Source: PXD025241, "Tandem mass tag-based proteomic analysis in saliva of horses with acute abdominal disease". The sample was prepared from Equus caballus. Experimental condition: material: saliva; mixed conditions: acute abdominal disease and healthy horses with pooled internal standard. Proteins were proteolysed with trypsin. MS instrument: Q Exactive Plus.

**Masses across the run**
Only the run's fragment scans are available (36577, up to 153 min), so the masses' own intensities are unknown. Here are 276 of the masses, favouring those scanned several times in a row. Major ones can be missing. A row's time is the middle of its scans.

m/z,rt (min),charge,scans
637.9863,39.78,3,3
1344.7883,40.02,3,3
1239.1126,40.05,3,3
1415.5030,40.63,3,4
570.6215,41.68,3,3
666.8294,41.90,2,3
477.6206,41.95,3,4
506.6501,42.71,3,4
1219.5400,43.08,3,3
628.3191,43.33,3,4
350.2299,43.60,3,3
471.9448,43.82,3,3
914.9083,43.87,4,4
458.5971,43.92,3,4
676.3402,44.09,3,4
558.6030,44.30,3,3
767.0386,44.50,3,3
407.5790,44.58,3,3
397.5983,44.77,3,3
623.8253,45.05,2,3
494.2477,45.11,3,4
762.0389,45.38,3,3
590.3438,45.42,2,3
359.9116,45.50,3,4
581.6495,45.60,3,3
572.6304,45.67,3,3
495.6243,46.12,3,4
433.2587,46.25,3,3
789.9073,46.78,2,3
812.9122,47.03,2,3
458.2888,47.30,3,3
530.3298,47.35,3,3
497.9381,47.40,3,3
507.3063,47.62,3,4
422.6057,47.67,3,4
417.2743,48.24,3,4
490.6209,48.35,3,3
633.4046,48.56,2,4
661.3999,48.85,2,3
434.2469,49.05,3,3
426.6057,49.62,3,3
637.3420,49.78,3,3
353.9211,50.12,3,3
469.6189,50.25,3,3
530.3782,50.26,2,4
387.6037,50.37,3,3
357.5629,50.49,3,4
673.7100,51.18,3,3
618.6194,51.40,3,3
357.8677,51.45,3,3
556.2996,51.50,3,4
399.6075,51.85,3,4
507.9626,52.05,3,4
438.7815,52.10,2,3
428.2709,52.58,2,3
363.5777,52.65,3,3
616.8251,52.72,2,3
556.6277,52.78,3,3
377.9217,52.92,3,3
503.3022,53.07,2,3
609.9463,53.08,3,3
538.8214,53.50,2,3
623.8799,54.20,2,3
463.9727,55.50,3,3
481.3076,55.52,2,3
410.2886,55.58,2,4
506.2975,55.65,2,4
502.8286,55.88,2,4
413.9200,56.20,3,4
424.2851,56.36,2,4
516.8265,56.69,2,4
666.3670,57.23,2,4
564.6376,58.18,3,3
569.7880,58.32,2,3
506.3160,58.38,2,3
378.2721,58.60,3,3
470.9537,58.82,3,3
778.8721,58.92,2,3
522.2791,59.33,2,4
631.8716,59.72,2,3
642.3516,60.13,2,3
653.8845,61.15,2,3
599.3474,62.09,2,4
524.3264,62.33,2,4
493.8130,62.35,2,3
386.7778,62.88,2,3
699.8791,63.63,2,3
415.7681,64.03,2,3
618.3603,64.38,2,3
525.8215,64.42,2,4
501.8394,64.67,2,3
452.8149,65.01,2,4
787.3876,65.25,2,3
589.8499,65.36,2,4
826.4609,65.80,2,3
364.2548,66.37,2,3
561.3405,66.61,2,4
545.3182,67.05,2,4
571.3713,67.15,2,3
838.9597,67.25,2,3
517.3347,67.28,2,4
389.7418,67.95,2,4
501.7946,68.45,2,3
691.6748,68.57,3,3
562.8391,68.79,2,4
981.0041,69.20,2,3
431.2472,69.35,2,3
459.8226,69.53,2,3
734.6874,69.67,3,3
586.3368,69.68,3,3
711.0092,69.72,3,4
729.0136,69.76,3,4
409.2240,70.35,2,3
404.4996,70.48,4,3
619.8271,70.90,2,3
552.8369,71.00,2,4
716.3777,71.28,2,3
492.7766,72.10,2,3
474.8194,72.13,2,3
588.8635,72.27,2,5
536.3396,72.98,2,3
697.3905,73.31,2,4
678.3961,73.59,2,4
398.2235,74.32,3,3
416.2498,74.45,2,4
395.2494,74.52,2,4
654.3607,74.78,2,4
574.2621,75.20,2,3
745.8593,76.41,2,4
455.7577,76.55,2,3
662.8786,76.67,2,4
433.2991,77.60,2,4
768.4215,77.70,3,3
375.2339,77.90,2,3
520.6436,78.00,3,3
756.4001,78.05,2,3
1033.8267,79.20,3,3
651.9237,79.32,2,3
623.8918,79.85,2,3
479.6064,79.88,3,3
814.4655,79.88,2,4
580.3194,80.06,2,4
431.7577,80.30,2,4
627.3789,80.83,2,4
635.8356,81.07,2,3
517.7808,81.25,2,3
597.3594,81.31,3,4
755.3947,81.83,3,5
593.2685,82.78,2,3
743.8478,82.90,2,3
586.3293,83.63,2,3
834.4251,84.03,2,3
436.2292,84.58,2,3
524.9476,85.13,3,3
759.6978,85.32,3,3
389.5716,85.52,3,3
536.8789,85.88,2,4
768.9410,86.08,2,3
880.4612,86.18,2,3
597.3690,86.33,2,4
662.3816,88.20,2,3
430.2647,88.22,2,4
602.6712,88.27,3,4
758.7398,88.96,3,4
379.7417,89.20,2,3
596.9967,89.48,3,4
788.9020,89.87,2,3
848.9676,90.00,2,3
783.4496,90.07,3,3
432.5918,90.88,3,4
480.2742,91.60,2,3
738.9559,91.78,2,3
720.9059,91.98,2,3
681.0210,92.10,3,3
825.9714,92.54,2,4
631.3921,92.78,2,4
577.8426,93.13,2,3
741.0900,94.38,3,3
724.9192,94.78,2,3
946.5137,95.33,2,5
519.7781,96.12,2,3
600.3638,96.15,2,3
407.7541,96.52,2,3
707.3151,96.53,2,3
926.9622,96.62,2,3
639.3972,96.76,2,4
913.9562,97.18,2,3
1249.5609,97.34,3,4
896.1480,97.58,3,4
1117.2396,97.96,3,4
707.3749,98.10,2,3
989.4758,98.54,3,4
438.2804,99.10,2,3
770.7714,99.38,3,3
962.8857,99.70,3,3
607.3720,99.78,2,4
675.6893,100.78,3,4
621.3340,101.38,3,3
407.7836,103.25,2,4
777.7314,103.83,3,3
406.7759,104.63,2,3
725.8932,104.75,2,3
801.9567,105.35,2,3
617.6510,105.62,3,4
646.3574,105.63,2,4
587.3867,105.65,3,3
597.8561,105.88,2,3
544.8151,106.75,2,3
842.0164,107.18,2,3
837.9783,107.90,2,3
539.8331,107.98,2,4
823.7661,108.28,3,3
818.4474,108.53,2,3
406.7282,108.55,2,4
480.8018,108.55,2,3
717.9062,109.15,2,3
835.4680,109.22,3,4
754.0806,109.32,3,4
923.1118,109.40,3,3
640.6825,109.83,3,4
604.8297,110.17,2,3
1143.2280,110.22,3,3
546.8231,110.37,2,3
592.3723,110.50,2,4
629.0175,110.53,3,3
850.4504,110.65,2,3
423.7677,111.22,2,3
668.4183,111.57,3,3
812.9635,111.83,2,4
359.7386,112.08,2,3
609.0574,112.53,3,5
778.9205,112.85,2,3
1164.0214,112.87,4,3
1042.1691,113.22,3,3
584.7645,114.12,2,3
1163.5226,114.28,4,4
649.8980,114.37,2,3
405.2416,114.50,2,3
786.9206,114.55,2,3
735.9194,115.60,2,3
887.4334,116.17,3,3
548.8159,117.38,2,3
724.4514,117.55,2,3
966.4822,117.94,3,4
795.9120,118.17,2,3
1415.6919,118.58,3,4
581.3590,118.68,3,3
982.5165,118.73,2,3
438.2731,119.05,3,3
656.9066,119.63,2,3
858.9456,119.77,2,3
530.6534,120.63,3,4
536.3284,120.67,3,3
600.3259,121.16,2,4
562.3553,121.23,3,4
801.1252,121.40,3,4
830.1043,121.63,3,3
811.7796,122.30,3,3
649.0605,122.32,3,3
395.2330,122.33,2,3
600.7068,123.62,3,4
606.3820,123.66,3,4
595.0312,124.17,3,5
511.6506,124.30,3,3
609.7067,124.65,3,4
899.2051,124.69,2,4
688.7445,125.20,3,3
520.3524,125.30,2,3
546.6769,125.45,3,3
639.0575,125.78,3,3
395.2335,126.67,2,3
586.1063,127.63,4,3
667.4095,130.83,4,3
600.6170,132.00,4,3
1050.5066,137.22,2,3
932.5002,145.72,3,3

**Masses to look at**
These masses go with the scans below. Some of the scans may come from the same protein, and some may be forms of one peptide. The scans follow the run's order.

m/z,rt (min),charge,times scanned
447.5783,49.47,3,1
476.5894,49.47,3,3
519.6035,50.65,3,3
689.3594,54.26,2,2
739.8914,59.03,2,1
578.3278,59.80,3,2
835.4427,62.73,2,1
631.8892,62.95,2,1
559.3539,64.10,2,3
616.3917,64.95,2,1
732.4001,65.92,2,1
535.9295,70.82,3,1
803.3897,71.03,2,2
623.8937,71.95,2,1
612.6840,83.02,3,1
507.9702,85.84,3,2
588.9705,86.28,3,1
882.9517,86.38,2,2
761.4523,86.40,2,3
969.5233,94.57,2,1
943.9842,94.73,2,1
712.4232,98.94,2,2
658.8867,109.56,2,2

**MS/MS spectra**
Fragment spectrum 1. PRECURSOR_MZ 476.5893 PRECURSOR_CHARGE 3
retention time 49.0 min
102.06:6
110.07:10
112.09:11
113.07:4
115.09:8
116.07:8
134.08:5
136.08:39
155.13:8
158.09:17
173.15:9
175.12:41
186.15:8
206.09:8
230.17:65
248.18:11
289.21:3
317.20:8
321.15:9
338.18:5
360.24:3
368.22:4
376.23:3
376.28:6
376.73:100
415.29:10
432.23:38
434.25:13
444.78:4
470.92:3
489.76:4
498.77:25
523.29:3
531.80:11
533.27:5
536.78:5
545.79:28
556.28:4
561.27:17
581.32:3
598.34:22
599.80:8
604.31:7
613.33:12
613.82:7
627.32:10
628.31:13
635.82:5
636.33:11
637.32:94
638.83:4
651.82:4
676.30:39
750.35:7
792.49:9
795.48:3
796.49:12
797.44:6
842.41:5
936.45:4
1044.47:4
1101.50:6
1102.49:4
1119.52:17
Candidates, best first: {"(tmt)-SDEDGK(tmt)YR": 0.99}
Marked peaks: 175.12 y1, 338.18 y2, 376.73 y4++, 434.25 y5++, 498.77 y6++, 556.28 y7++, 317.20 b1, 432.23 b2, 561.27 b3, 676.30 b4, 545.79 b6++, 627.32 b7++, 158.09 y1-NH3, 321.15 y2-NH3, 368.22 y4-NH3++, 489.76 y6-H2O++, 536.78 b6-H2O++, 289.21 a1, 533.27 a3, 415.29 int(GK(tmt)), 102.06 Imm-E, 112.09 Imm-R-NH3, 136.08 Imm-Y, 230.17 tag ion

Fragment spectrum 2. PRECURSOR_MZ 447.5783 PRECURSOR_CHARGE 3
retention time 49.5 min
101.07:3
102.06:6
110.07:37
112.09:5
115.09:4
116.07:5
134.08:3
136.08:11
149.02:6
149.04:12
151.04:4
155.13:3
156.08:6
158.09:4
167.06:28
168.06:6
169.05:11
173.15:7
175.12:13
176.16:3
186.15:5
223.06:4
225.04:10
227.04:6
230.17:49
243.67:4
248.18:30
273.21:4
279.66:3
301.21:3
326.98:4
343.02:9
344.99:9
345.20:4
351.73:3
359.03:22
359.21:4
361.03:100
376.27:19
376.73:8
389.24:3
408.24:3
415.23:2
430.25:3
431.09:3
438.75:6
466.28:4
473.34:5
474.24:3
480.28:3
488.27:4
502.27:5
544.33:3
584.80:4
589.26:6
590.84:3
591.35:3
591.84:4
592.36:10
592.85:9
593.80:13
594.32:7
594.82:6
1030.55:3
Relative to scan 1, the neutral mass is about 87.03 Da lighter. Shared peaks include scan 1's y1 and y4++. Moved by the same mass, divided by the ion's charge: that scan's b2 to 345.20 (b1 here), b3 to 474.24 (b2 here), b4 to 589.26 (b3 here), b6++ to 502.27 (b5++ here).
Candidates, best first: {"(tmt)-DEDGK(tmt)YR": 0.65}
Marked peaks: 175.12 y1, 376.73 y4++, 345.20 b1, 474.24 b2, 589.26 b3, 502.27 b5++, 158.09 y1-NH3, 102.06 Imm-E, 112.09 Imm-R-NH3, 136.08 Imm-Y, 230.17 tag ion

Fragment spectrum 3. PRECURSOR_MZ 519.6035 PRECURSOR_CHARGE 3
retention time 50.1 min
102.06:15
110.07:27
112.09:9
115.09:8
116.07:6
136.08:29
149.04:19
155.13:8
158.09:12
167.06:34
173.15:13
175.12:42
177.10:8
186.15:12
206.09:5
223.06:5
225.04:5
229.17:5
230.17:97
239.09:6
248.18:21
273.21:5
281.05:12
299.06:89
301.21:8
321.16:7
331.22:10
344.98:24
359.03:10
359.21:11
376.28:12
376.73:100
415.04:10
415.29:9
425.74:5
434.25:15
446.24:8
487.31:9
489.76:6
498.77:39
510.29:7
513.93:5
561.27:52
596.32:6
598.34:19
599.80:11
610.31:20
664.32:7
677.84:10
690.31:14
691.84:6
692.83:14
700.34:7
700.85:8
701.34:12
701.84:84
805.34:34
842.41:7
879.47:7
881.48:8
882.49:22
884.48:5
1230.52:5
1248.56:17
Relative to scan 1, this peptide measures about 129.04 Da heavier. Recurring here: that scan's y1, y4++, y5++ and y6++. Shifted by that mass, divided by the ion's charge: scan 1's b1 to 446.24 (b2 here), b2 to 561.27 (b3 here), b3 to 690.31 (b4 here), b4 to 805.34 (b5 here), b6++ to 610.31 (b7++ here).
Candidates, best first: {"(tmt)-ESDEDGK(tmt)YR": 0.99}
Marked peaks: 175.12 y1, 376.73 y4++, 434.25 y5++, 498.77 y6++, 599.80 y8++, 359.21 b1, 446.24 b2, 561.27 b3, 690.31 b4, 805.34 b5, 610.31 b7++, 691.84 b8++, 158.09 y1-NH3, 321.16 y2-NH3, 425.74 y5-NH3++, 489.76 y6-H2O++, 331.22 a1, 102.06 Imm-E, 112.09 Imm-R-NH3, 136.08 Imm-Y, 230.17 tag ion

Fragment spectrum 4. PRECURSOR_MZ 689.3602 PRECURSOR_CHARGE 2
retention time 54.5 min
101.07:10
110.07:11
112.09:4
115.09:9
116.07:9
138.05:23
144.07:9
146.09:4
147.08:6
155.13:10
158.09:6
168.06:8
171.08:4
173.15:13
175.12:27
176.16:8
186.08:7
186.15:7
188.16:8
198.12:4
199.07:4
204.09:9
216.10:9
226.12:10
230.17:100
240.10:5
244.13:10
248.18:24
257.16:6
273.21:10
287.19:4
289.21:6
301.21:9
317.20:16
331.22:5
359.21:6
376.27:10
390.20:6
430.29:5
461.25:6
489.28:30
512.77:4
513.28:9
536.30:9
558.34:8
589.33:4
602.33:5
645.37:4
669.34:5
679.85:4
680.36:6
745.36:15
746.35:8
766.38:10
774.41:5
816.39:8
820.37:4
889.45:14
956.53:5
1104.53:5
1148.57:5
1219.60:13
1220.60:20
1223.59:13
Candidates, best first: {"(tmt)-SLQSEDSQVR": 0.99}
Marked peaks: 175.12 y1, 489.28 y4, 820.37 y7, 317.20 b1, 430.29 b2, 558.34 b3, 645.37 b4, 774.41 b5, 889.45 b6, 1104.53 b8, 158.09 y1-NH3, 257.16 y2-NH3, 289.21 a1, 680.36 precursor-H2O++, 101.07 Imm-Q, 112.09 Imm-R-NH3, 230.17 tag ion

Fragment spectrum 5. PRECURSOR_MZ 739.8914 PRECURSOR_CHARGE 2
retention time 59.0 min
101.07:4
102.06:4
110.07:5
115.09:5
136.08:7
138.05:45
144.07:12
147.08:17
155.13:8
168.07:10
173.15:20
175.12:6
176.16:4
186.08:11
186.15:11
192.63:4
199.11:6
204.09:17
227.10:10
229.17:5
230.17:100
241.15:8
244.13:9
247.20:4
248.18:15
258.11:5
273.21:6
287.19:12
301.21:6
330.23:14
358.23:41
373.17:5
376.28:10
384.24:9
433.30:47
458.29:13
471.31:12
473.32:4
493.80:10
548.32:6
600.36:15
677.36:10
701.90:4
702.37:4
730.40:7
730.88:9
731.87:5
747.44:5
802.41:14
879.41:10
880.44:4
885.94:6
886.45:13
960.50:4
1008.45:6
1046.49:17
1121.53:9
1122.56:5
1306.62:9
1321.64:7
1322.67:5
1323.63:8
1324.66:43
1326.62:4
Candidates, best first: {"(tmt)-QLESDEDGK(tmt)": 0.99}
Marked peaks: 376.28 y1, 433.30 y2, 548.32 y3, 677.36 y4, 879.41 y6, 1008.45 y7, 1121.53 y8, 358.23 b1, 471.31 b2, 600.36 b3, 802.41 b5, 1046.49 b7, 330.23 a1, 730.88 precursor-H2O++, 101.07 Imm-Q, 102.06 Imm-E, 230.17 tag ion

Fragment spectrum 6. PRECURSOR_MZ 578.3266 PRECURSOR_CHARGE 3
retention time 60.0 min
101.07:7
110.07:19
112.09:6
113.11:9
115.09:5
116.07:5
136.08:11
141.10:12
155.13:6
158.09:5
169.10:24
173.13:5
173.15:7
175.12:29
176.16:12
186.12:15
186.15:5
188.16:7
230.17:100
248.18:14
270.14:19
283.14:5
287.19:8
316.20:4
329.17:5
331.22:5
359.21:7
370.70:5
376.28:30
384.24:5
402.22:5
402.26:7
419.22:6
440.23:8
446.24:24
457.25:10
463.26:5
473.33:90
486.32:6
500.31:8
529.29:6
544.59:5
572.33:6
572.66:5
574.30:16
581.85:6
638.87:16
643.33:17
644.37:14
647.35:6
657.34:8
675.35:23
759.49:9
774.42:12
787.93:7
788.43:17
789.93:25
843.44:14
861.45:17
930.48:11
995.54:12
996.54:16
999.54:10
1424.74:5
Candidates, best first: {"(tmt)-TDK(tmt)PVYNPGQR": 0.90}
Marked peaks: 175.12 y1, 457.25 y4, 930.48 y8, 644.37 y9++, 331.22 b1, 446.24 b2, 500.31 b5++, 581.85 b6++, 638.87 b7++, 158.09 y1-NH3, 440.23 y4-NH3, 572.66 precursor-NH3+++, 101.07 Imm-Q, 112.09 Imm-R-NH3, 136.08 Imm-Y, 230.17 tag ion

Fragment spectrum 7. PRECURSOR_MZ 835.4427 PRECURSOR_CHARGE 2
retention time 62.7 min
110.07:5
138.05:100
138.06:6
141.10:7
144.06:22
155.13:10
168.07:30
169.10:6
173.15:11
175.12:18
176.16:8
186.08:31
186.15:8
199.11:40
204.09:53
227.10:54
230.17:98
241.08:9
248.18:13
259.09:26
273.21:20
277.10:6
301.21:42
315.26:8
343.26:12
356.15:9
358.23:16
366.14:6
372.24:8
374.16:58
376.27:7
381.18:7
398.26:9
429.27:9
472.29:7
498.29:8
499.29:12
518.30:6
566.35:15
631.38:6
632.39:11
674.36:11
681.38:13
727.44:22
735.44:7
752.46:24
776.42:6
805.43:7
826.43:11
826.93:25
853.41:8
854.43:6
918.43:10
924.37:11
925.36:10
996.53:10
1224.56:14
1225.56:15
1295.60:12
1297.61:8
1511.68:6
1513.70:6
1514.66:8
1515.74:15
Against scan 3, the neutral mass is about 113.08 Da heavier. Recurring here: scan 3's y1. Shifted by that mass: scan 3's b3 to 674.36 (b4 here), b5 to 918.43 (b6 here).
Candidates, best first: {"(tmt)-LESDEDGK(tmt)YR": 0.75}
Marked peaks: 175.12 y1, 752.46 y4, 996.53 y6, 343.26 b1, 674.36 b4, 918.43 b6, 735.44 y4-NH3, 315.26 a1, 826.43 precursor-H2O++, 826.93 precursor-NH3++, 230.17 tag ion

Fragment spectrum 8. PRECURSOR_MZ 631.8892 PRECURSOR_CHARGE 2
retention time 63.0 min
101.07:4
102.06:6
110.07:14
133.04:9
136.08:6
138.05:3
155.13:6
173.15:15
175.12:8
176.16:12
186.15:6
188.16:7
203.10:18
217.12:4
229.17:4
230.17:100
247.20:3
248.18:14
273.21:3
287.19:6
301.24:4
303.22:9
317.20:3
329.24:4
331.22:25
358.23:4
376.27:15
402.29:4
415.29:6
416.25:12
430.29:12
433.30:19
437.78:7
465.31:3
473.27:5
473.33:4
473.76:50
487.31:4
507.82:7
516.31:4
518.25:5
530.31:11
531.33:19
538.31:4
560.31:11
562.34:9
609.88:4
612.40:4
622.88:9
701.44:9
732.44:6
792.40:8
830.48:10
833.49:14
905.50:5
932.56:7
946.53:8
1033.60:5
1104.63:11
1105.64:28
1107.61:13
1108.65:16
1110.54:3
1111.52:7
Candidates, best first: {"(tmt)-TVTVAEGK(tmt)": 0.99}
Marked peaks: 376.27 y1, 433.30 y2, 562.34 y3, 732.44 y5, 833.49 y6, 932.56 y7, 331.22 b1, 430.29 b2, 531.33 b3, 701.44 b5, 830.48 b6, 415.29 y2-H2O, 612.40 b4-H2O, 303.22 a1, 402.29 a2, 622.88 precursor-H2O++, 102.06 Imm-E, 230.17 tag ion

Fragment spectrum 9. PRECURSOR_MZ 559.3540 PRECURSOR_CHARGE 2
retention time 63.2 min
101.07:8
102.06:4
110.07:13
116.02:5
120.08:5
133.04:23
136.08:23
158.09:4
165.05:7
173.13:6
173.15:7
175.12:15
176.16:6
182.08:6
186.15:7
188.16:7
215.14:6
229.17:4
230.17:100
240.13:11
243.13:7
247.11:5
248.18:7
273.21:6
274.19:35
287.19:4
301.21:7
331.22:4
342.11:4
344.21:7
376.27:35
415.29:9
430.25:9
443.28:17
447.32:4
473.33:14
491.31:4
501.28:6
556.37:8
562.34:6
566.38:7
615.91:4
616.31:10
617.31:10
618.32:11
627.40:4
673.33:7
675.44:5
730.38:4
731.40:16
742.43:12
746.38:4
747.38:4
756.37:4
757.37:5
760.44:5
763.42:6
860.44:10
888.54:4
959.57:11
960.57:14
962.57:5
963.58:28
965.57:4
Candidates, best first: {"(tmt)-GGVIADK(tmt)": 0.98}
Marked peaks: 376.27 y1, 562.34 y3, 287.19 b1, 344.21 b2, 443.28 b3, 556.37 b4, 627.40 b5, 742.43 b6, 415.29 a3, 230.17 tag ion

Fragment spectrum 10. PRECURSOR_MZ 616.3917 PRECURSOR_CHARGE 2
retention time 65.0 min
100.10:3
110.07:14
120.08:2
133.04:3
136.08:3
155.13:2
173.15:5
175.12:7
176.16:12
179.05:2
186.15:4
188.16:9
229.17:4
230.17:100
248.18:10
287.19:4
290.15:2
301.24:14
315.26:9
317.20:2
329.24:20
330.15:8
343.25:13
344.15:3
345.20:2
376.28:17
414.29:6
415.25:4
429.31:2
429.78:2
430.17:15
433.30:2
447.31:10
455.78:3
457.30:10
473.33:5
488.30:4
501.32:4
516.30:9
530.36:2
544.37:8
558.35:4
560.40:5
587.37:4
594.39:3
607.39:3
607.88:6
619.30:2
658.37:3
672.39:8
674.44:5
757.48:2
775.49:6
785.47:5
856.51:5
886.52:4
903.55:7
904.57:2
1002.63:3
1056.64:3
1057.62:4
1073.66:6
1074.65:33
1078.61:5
Candidates, best first: {"(tmt)-VQTNLAK(tmt)": 0.99}
Marked peaks: 376.28 y1, 447.31 y2, 560.40 y3, 674.44 y4, 775.49 y5, 903.55 y6, 329.24 b1, 457.30 b2, 558.35 b3, 672.39 b4, 785.47 b5, 856.51 b6, 757.48 y5-H2O, 886.52 y6-NH3, 301.24 a1, 429.31 a2, 530.36 a3, 607.39 precursor-H2O++, 607.88 precursor-NH3++, 230.17 tag ion

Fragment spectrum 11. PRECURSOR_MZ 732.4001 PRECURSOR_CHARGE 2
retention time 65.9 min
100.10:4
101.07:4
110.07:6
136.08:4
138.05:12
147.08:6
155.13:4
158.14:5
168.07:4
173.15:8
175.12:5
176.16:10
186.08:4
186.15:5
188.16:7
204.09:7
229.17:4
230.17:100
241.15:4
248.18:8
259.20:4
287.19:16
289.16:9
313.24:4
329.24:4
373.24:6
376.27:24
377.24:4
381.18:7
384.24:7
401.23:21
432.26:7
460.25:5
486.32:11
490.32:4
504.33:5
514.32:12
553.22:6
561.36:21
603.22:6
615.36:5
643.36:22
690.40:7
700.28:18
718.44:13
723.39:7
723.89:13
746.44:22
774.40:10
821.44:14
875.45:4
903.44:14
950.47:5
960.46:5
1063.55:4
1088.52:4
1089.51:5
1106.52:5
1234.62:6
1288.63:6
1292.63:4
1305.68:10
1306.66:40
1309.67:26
Candidates, best first: {"(tmt)-GNLEMEGQK(tmt)": 0.99}
Marked peaks: 376.27 y1, 504.33 y2, 561.36 y3, 690.40 y4, 821.44 y5, 950.47 y6, 1063.55 y7, 287.19 b1, 401.23 b2, 514.32 b3, 643.36 b4, 774.40 b5, 903.44 b6, 960.46 b7, 1088.52 b8, 259.20 a1, 373.24 a2, 486.32 a3, 615.36 a4, 875.45 a6, 723.39 precursor-H2O++, 723.89 precursor-NH3++, 101.07 Imm-Q, 230.17 tag ion

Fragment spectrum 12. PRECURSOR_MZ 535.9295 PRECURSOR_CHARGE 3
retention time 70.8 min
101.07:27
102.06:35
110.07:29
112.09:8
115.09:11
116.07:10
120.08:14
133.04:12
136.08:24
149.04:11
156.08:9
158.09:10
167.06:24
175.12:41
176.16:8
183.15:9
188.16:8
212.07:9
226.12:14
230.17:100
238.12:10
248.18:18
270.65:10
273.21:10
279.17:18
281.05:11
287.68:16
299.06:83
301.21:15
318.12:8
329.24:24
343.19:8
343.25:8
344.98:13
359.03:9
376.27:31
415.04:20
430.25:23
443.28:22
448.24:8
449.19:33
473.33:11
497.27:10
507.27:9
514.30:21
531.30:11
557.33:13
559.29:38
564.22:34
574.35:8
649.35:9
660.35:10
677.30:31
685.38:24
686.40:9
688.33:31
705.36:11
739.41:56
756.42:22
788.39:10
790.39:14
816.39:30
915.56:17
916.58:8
Candidates, best first: {"(tmt)-AEEEQLLDNC(cam)R": 0.99}
Marked peaks: 175.12 y1, 449.19 y3, 564.22 y4, 677.30 y5, 790.39 y6, 301.21 b1, 430.25 b2, 559.29 b3, 688.33 b4, 816.39 b5, 158.09 y1-NH3, 318.12 y2-NH3, 273.21 a1, 531.30 a3, 788.39 a5, 101.07 Imm-Q, 102.06 Imm-E, 112.09 Imm-R-NH3, 133.04 Imm-C(cam), 230.17 tag ion

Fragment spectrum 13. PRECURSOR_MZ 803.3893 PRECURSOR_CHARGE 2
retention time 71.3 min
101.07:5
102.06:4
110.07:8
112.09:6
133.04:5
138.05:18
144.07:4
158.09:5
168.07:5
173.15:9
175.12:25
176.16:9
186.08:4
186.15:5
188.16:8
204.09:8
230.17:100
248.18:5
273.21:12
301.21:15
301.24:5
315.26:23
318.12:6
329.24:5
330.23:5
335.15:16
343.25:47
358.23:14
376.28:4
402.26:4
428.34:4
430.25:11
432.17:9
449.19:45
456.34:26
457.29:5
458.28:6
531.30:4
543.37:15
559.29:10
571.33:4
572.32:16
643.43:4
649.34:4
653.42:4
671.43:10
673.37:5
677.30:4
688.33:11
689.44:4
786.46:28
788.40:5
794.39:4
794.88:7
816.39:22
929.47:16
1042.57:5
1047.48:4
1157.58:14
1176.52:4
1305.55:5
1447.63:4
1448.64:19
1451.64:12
The same neutral mass as scan 12, in a different charge state and at about the same time. Recurring here: scan 12's b1, b2, b3, b4, b5, y1, y3 and y5.
Candidates, best first: {"(tmt)-AEEEQLLDNC(cam)R": 0.99}
Marked peaks: 175.12 y1, 335.15 y2, 449.19 y3, 677.30 y5, 1047.48 y8, 1176.52 y9, 1305.55 y10, 301.21 b1, 430.25 b2, 559.29 b3, 688.33 b4, 816.39 b5, 929.47 b6, 1042.57 b7, 1157.58 b8, 158.09 y1-NH3, 318.12 y2-NH3, 432.17 y3-NH3, 273.21 a1, 402.26 a2, 531.30 a3, 794.39 precursor-H2O++, 794.88 precursor-NH3++, 101.07 Imm-Q, 102.06 Imm-E, 112.09 Imm-R-NH3, 133.04 Imm-C(cam), 230.17 tag ion

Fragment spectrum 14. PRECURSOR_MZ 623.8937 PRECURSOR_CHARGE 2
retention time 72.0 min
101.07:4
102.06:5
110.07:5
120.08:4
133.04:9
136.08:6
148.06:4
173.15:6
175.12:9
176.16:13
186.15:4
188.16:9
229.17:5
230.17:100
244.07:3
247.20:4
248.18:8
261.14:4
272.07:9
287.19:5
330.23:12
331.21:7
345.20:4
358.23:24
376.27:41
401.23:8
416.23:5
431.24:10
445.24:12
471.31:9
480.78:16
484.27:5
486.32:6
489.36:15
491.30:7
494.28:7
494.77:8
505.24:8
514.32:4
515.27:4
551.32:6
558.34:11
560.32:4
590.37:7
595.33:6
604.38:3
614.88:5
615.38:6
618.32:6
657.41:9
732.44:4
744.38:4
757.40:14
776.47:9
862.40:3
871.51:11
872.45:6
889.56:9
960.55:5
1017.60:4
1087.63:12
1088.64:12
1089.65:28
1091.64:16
Candidates, best first: {"(tmt)-QLSVVDK(tmt)": 0.99}
Marked peaks: 376.27 y1, 491.30 y2, 590.37 y3, 776.47 y5, 889.56 y6, 358.23 b1, 471.31 b2, 558.34 b3, 657.41 b4, 871.51 b6, 330.23 a1, 615.38 precursor-NH3++, 101.07 Imm-Q, 230.17 tag ion

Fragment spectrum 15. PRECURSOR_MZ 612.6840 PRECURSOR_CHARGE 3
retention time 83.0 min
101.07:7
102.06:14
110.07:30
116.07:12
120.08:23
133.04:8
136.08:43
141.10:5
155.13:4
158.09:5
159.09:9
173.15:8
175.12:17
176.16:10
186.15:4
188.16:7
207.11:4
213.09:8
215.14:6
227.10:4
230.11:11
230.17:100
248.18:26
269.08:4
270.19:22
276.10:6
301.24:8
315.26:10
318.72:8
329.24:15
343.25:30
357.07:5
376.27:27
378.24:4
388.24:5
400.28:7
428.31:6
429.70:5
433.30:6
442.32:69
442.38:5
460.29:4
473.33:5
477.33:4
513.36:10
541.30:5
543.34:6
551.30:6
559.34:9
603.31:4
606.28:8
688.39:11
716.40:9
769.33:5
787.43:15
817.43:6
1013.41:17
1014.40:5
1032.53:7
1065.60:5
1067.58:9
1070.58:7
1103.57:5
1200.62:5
Candidates, best first: {"(tmt)-LVPPPAGGTEEVATIR": 0.99}
Marked peaks: 175.12 y1, 460.29 y4, 688.39 y6, 1032.53 y10, 1103.57 y11, 1200.62 y12, 343.25 b1, 442.32 b2, 158.09 y1-NH3, 270.19 y2-H2O, 315.26 a1, 102.06 Imm-E, 230.17 tag ion

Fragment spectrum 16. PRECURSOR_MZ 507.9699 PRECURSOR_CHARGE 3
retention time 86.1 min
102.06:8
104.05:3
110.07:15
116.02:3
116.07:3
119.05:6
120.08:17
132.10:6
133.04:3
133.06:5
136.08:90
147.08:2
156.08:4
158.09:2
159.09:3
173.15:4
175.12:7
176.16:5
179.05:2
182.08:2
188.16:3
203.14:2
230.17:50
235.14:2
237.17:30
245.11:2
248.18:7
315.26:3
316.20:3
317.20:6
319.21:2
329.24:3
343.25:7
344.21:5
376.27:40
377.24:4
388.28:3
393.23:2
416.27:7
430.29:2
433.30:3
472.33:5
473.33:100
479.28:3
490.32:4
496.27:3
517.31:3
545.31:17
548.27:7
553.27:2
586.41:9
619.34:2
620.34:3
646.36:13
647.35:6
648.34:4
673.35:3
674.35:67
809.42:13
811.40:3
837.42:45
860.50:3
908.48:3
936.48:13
Candidates, best first: {"(tmt)-SVEEYVLPK(tmt)": 0.99}
Marked peaks: 376.27 y1, 473.33 y2, 237.17 y2++, 586.41 y3, 317.20 b1, 416.27 b2, 545.31 b3, 674.35 b4, 837.42 b5, 936.48 b6, 388.28 a2, 517.31 a3, 646.36 a4, 809.42 a5, 102.06 Imm-E, 136.08 Imm-Y, 230.17 tag ion

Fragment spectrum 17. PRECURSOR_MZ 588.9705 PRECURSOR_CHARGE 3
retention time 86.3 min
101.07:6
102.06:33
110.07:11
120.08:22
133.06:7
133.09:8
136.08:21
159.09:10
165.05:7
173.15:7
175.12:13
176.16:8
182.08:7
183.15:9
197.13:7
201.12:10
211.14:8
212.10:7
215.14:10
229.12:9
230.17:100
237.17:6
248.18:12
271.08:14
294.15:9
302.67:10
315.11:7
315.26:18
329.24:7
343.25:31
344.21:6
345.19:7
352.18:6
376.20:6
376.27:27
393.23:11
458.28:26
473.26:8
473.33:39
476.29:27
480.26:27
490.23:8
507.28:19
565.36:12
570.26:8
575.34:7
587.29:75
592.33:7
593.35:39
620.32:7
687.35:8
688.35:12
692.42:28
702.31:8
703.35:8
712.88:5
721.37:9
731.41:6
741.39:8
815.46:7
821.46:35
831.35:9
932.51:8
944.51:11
Candidates, best first: {"(tmt)-YSIVELEDPNSNR": 0.99}
Marked peaks: 175.12 y1, 490.23 y4, 587.29 y5, 294.15 y5++, 702.31 y6, 831.35 y7, 393.23 b1, 480.26 b2, 593.35 b3, 692.42 b4, 821.46 b5, 570.26 y5-NH3, 575.34 b3-H2O, 565.36 a3, 102.06 Imm-E, 136.08 Imm-Y, 230.17 tag ion

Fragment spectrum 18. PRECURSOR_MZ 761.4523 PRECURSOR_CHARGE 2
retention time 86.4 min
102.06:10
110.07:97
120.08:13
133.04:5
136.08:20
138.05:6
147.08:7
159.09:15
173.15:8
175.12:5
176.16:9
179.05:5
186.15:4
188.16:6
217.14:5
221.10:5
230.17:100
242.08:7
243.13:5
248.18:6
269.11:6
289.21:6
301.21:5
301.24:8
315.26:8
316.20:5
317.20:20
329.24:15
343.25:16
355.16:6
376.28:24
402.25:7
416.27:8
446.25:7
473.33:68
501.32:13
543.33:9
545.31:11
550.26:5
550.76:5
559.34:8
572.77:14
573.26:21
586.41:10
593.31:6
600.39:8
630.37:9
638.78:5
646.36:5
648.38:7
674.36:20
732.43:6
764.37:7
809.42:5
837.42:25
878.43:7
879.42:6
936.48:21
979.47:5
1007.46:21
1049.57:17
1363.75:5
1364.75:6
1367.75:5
Same neutral mass as scan 16, at another charge and at about the same time. Shared peaks include scan 16's b2, b3, b4, b5, b6, y1, y2 and y3.
Candidates, best first: {"(tmt)-SVEEYVLPK(tmt)": 0.99}
Marked peaks: 376.28 y1, 473.33 y2, 586.41 y3, 317.20 b1, 416.27 b2, 545.31 b3, 674.36 b4, 837.42 b5, 936.48 b6, 1049.57 b7, 289.21 a1, 646.36 a4, 809.42 a5, 102.06 Imm-E, 136.08 Imm-Y, 230.17 tag ion

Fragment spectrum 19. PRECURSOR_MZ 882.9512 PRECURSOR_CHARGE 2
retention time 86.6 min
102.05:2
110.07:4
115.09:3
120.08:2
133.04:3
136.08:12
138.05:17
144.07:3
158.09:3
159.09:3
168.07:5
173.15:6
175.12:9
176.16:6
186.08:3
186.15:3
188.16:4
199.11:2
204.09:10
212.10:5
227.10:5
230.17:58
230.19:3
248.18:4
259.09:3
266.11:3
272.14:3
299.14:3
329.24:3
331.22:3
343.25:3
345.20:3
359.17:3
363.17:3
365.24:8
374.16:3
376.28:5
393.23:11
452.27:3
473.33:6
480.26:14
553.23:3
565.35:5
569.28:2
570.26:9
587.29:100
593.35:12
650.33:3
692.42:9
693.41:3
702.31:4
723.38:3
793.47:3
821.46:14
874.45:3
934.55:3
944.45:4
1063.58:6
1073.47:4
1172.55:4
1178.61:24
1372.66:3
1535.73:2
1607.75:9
Same neutral mass as scan 17, at another charge and at about the same time. Recurring here: that scan's b1, b2, b3, b4, b5, y1, y5 and y6.
Candidates, best first: {"(tmt)-YSIVELEDPNSNR": 0.99}
Marked peaks: 175.12 y1, 587.29 y5, 702.31 y6, 944.45 y8, 1172.55 y10, 1372.66 y12, 393.23 b1, 480.26 b2, 593.35 b3, 692.42 b4, 821.46 b5, 934.55 b6, 1063.58 b7, 1178.61 b8, 158.09 y1-NH3, 272.14 y2-NH3, 359.17 y3-NH3, 569.28 y5-H2O, 570.26 y5-NH3, 365.24 a1, 452.27 a2, 565.35 a3, 793.47 a5, 212.10 int(PN), 102.05 Imm-E, 136.08 Imm-Y, 230.17 tag ion

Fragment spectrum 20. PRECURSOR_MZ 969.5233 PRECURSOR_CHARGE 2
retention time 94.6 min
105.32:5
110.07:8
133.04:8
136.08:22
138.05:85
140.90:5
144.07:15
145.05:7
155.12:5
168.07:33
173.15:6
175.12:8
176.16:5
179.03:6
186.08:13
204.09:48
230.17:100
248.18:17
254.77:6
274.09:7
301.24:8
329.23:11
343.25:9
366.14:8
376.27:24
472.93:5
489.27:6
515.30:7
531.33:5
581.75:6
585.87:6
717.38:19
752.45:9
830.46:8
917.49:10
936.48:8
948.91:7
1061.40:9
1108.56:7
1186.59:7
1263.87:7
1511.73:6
Candidates, best first: {"(tmt)-VC(cam)LDLSPGDYNVK(tmt)": 0.99}
Marked peaks: 376.27 y1, 752.45 y4, 1108.56 y8, 329.23 b1, 489.27 b2, 717.38 b4, 830.46 b5, 917.49 b6, 1186.59 b9, 301.24 a1, 133.04 Imm-C(cam), 136.08 Imm-Y, 230.17 tag ion

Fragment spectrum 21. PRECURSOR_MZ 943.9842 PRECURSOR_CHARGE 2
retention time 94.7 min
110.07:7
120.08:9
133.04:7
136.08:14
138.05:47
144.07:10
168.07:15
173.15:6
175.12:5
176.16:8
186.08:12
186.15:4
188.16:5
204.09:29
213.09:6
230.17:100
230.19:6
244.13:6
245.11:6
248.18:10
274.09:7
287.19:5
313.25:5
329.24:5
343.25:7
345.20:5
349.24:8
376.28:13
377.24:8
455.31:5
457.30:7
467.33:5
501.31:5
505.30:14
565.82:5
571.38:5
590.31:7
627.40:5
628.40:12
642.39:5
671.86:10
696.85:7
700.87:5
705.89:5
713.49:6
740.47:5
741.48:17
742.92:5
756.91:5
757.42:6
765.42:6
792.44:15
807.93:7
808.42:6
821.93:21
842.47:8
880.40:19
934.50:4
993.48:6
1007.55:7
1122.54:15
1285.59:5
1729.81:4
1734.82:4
Candidates, best first: {"(tmt)-FQMEDLEYK(tmt)PE": 0.99}
Marked peaks: 245.11 y2, 765.42 y4, 1007.55 y6, 377.24 b1, 505.30 b2, 880.40 b5, 993.48 b6, 1122.54 b7, 1285.59 b8, 821.93 b9++, 349.24 a1, 120.08 Imm-F, 136.08 Imm-Y, 230.17 tag ion

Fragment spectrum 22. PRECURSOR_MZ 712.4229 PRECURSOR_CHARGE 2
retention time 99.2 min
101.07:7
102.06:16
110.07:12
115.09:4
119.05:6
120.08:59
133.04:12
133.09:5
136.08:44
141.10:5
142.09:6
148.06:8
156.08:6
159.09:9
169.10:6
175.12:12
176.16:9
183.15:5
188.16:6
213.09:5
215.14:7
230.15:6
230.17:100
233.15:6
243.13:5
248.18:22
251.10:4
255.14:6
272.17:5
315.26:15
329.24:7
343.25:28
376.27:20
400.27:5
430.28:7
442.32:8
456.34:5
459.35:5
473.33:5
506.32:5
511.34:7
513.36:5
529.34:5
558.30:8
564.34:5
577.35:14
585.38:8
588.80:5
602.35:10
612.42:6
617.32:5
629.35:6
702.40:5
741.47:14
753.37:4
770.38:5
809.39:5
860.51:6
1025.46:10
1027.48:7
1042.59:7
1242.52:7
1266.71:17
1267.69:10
Candidates, best first: unassigned

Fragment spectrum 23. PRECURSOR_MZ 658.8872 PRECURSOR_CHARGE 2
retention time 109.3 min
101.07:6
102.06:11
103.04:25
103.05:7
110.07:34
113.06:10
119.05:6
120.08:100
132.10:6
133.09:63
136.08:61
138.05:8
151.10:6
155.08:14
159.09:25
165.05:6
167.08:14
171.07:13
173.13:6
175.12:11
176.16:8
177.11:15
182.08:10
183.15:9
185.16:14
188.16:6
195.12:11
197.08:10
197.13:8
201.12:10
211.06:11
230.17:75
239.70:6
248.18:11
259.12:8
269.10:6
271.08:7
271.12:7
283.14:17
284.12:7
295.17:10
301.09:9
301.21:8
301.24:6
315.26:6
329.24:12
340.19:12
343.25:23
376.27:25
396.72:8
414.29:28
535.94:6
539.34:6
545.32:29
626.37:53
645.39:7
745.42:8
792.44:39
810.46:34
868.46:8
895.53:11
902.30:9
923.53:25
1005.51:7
Candidates, best first: {"(tmt)-LAPDPSLVIY": 0.99}
Marked peaks: 182.08 y1, 295.17 y2, 343.25 b1, 414.29 b2, 626.37 b4, 810.46 b6, 923.53 b7, 792.44 b6-H2O, 315.26 a1, 136.08 Imm-Y, 230.17 tag ion

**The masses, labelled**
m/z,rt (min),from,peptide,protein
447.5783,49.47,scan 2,(tmt)-DEDGK(tmt)YR (uncertain),"Lipid-binding serum glycoprotein N-terminal domain-containing protein (A0A9L0SGN5), if the peptide is right"
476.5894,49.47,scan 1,(tmt)-SDEDGK(tmt)YR,Lipid-binding serum glycoprotein N-terminal domain-containing protein (A0A9L0SGN5)
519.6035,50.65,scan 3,(tmt)-ESDEDGK(tmt)YR,Lipid-binding serum glycoprotein N-terminal domain-containing protein (A0A9L0SGN5)
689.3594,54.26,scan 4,(tmt)-SLQSEDSQVR,A2ML1
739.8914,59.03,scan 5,(tmt)-QLESDEDGK(tmt),Lipid-binding serum glycoprotein N-terminal domain-containing protein (A0A9L0SGN5)
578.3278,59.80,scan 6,(tmt)-TDK(tmt)PVYNPGQR,A2ML1
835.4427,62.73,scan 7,(tmt)-LESDEDGK(tmt)YR (uncertain),"Lipid-binding serum glycoprotein N-terminal domain-containing protein (A0A9L0SGN5), if the peptide is right"
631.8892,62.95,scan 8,(tmt)-TVTVAEGK(tmt),A2ML1
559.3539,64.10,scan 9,(tmt)-GGVIADK(tmt),A2ML1
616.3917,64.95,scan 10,(tmt)-VQTNLAK(tmt),A2ML1
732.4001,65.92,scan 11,(tmt)-GNLEMEGQK(tmt),A2ML1
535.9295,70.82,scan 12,(tmt)-AEEEQLLDNC(cam)R,A2ML1
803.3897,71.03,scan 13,(tmt)-AEEEQLLDNC(cam)R,A2ML1
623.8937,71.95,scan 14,(tmt)-QLSVVDK(tmt),A2ML1
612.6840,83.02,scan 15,(tmt)-LVPPPAGGTEEVATIR,A2ML1
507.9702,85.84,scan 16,(tmt)-SVEEYVLPK(tmt),A2ML1
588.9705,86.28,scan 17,(tmt)-YSIVELEDPNSNR,A2ML1
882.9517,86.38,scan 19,(tmt)-YSIVELEDPNSNR,A2ML1
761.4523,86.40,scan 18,(tmt)-SVEEYVLPK(tmt),A2ML1
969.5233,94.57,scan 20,(tmt)-VC(cam)LDLSPGDYNVK(tmt),A2ML1
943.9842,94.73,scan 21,(tmt)-FQMEDLEYK(tmt)PE,A2ML1
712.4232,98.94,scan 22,not assigned,-
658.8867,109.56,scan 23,(tmt)-LAPDPSLVIY,A2ML1

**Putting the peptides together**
- Scans 1, 3 and 5: 3 peptides of Lipid-binding serum glycoprotein N-terminal domain-containing protein (LOC111769984, A0A9L0SGN5). These scans cover residues 201-211 of its 292 residues. Scans 2 and 7 may belong here too.
- Scans 4, 6, 8, 9, 10, 11, 12, 13, 14, 15, 16, 17, 18, 19, 20, 21 and 23: 14 peptides of Alpha-2-macroglobulin like 1 (A2ML1, F6YA47). These scans cover residues 40-52, 83-98, 127-137, 156-168, 198-205, 211-219, 229-235, 271-281, 420-430, 498-506, 529-538, 544-550, 724-733 and 825-831 of its 1459 residues.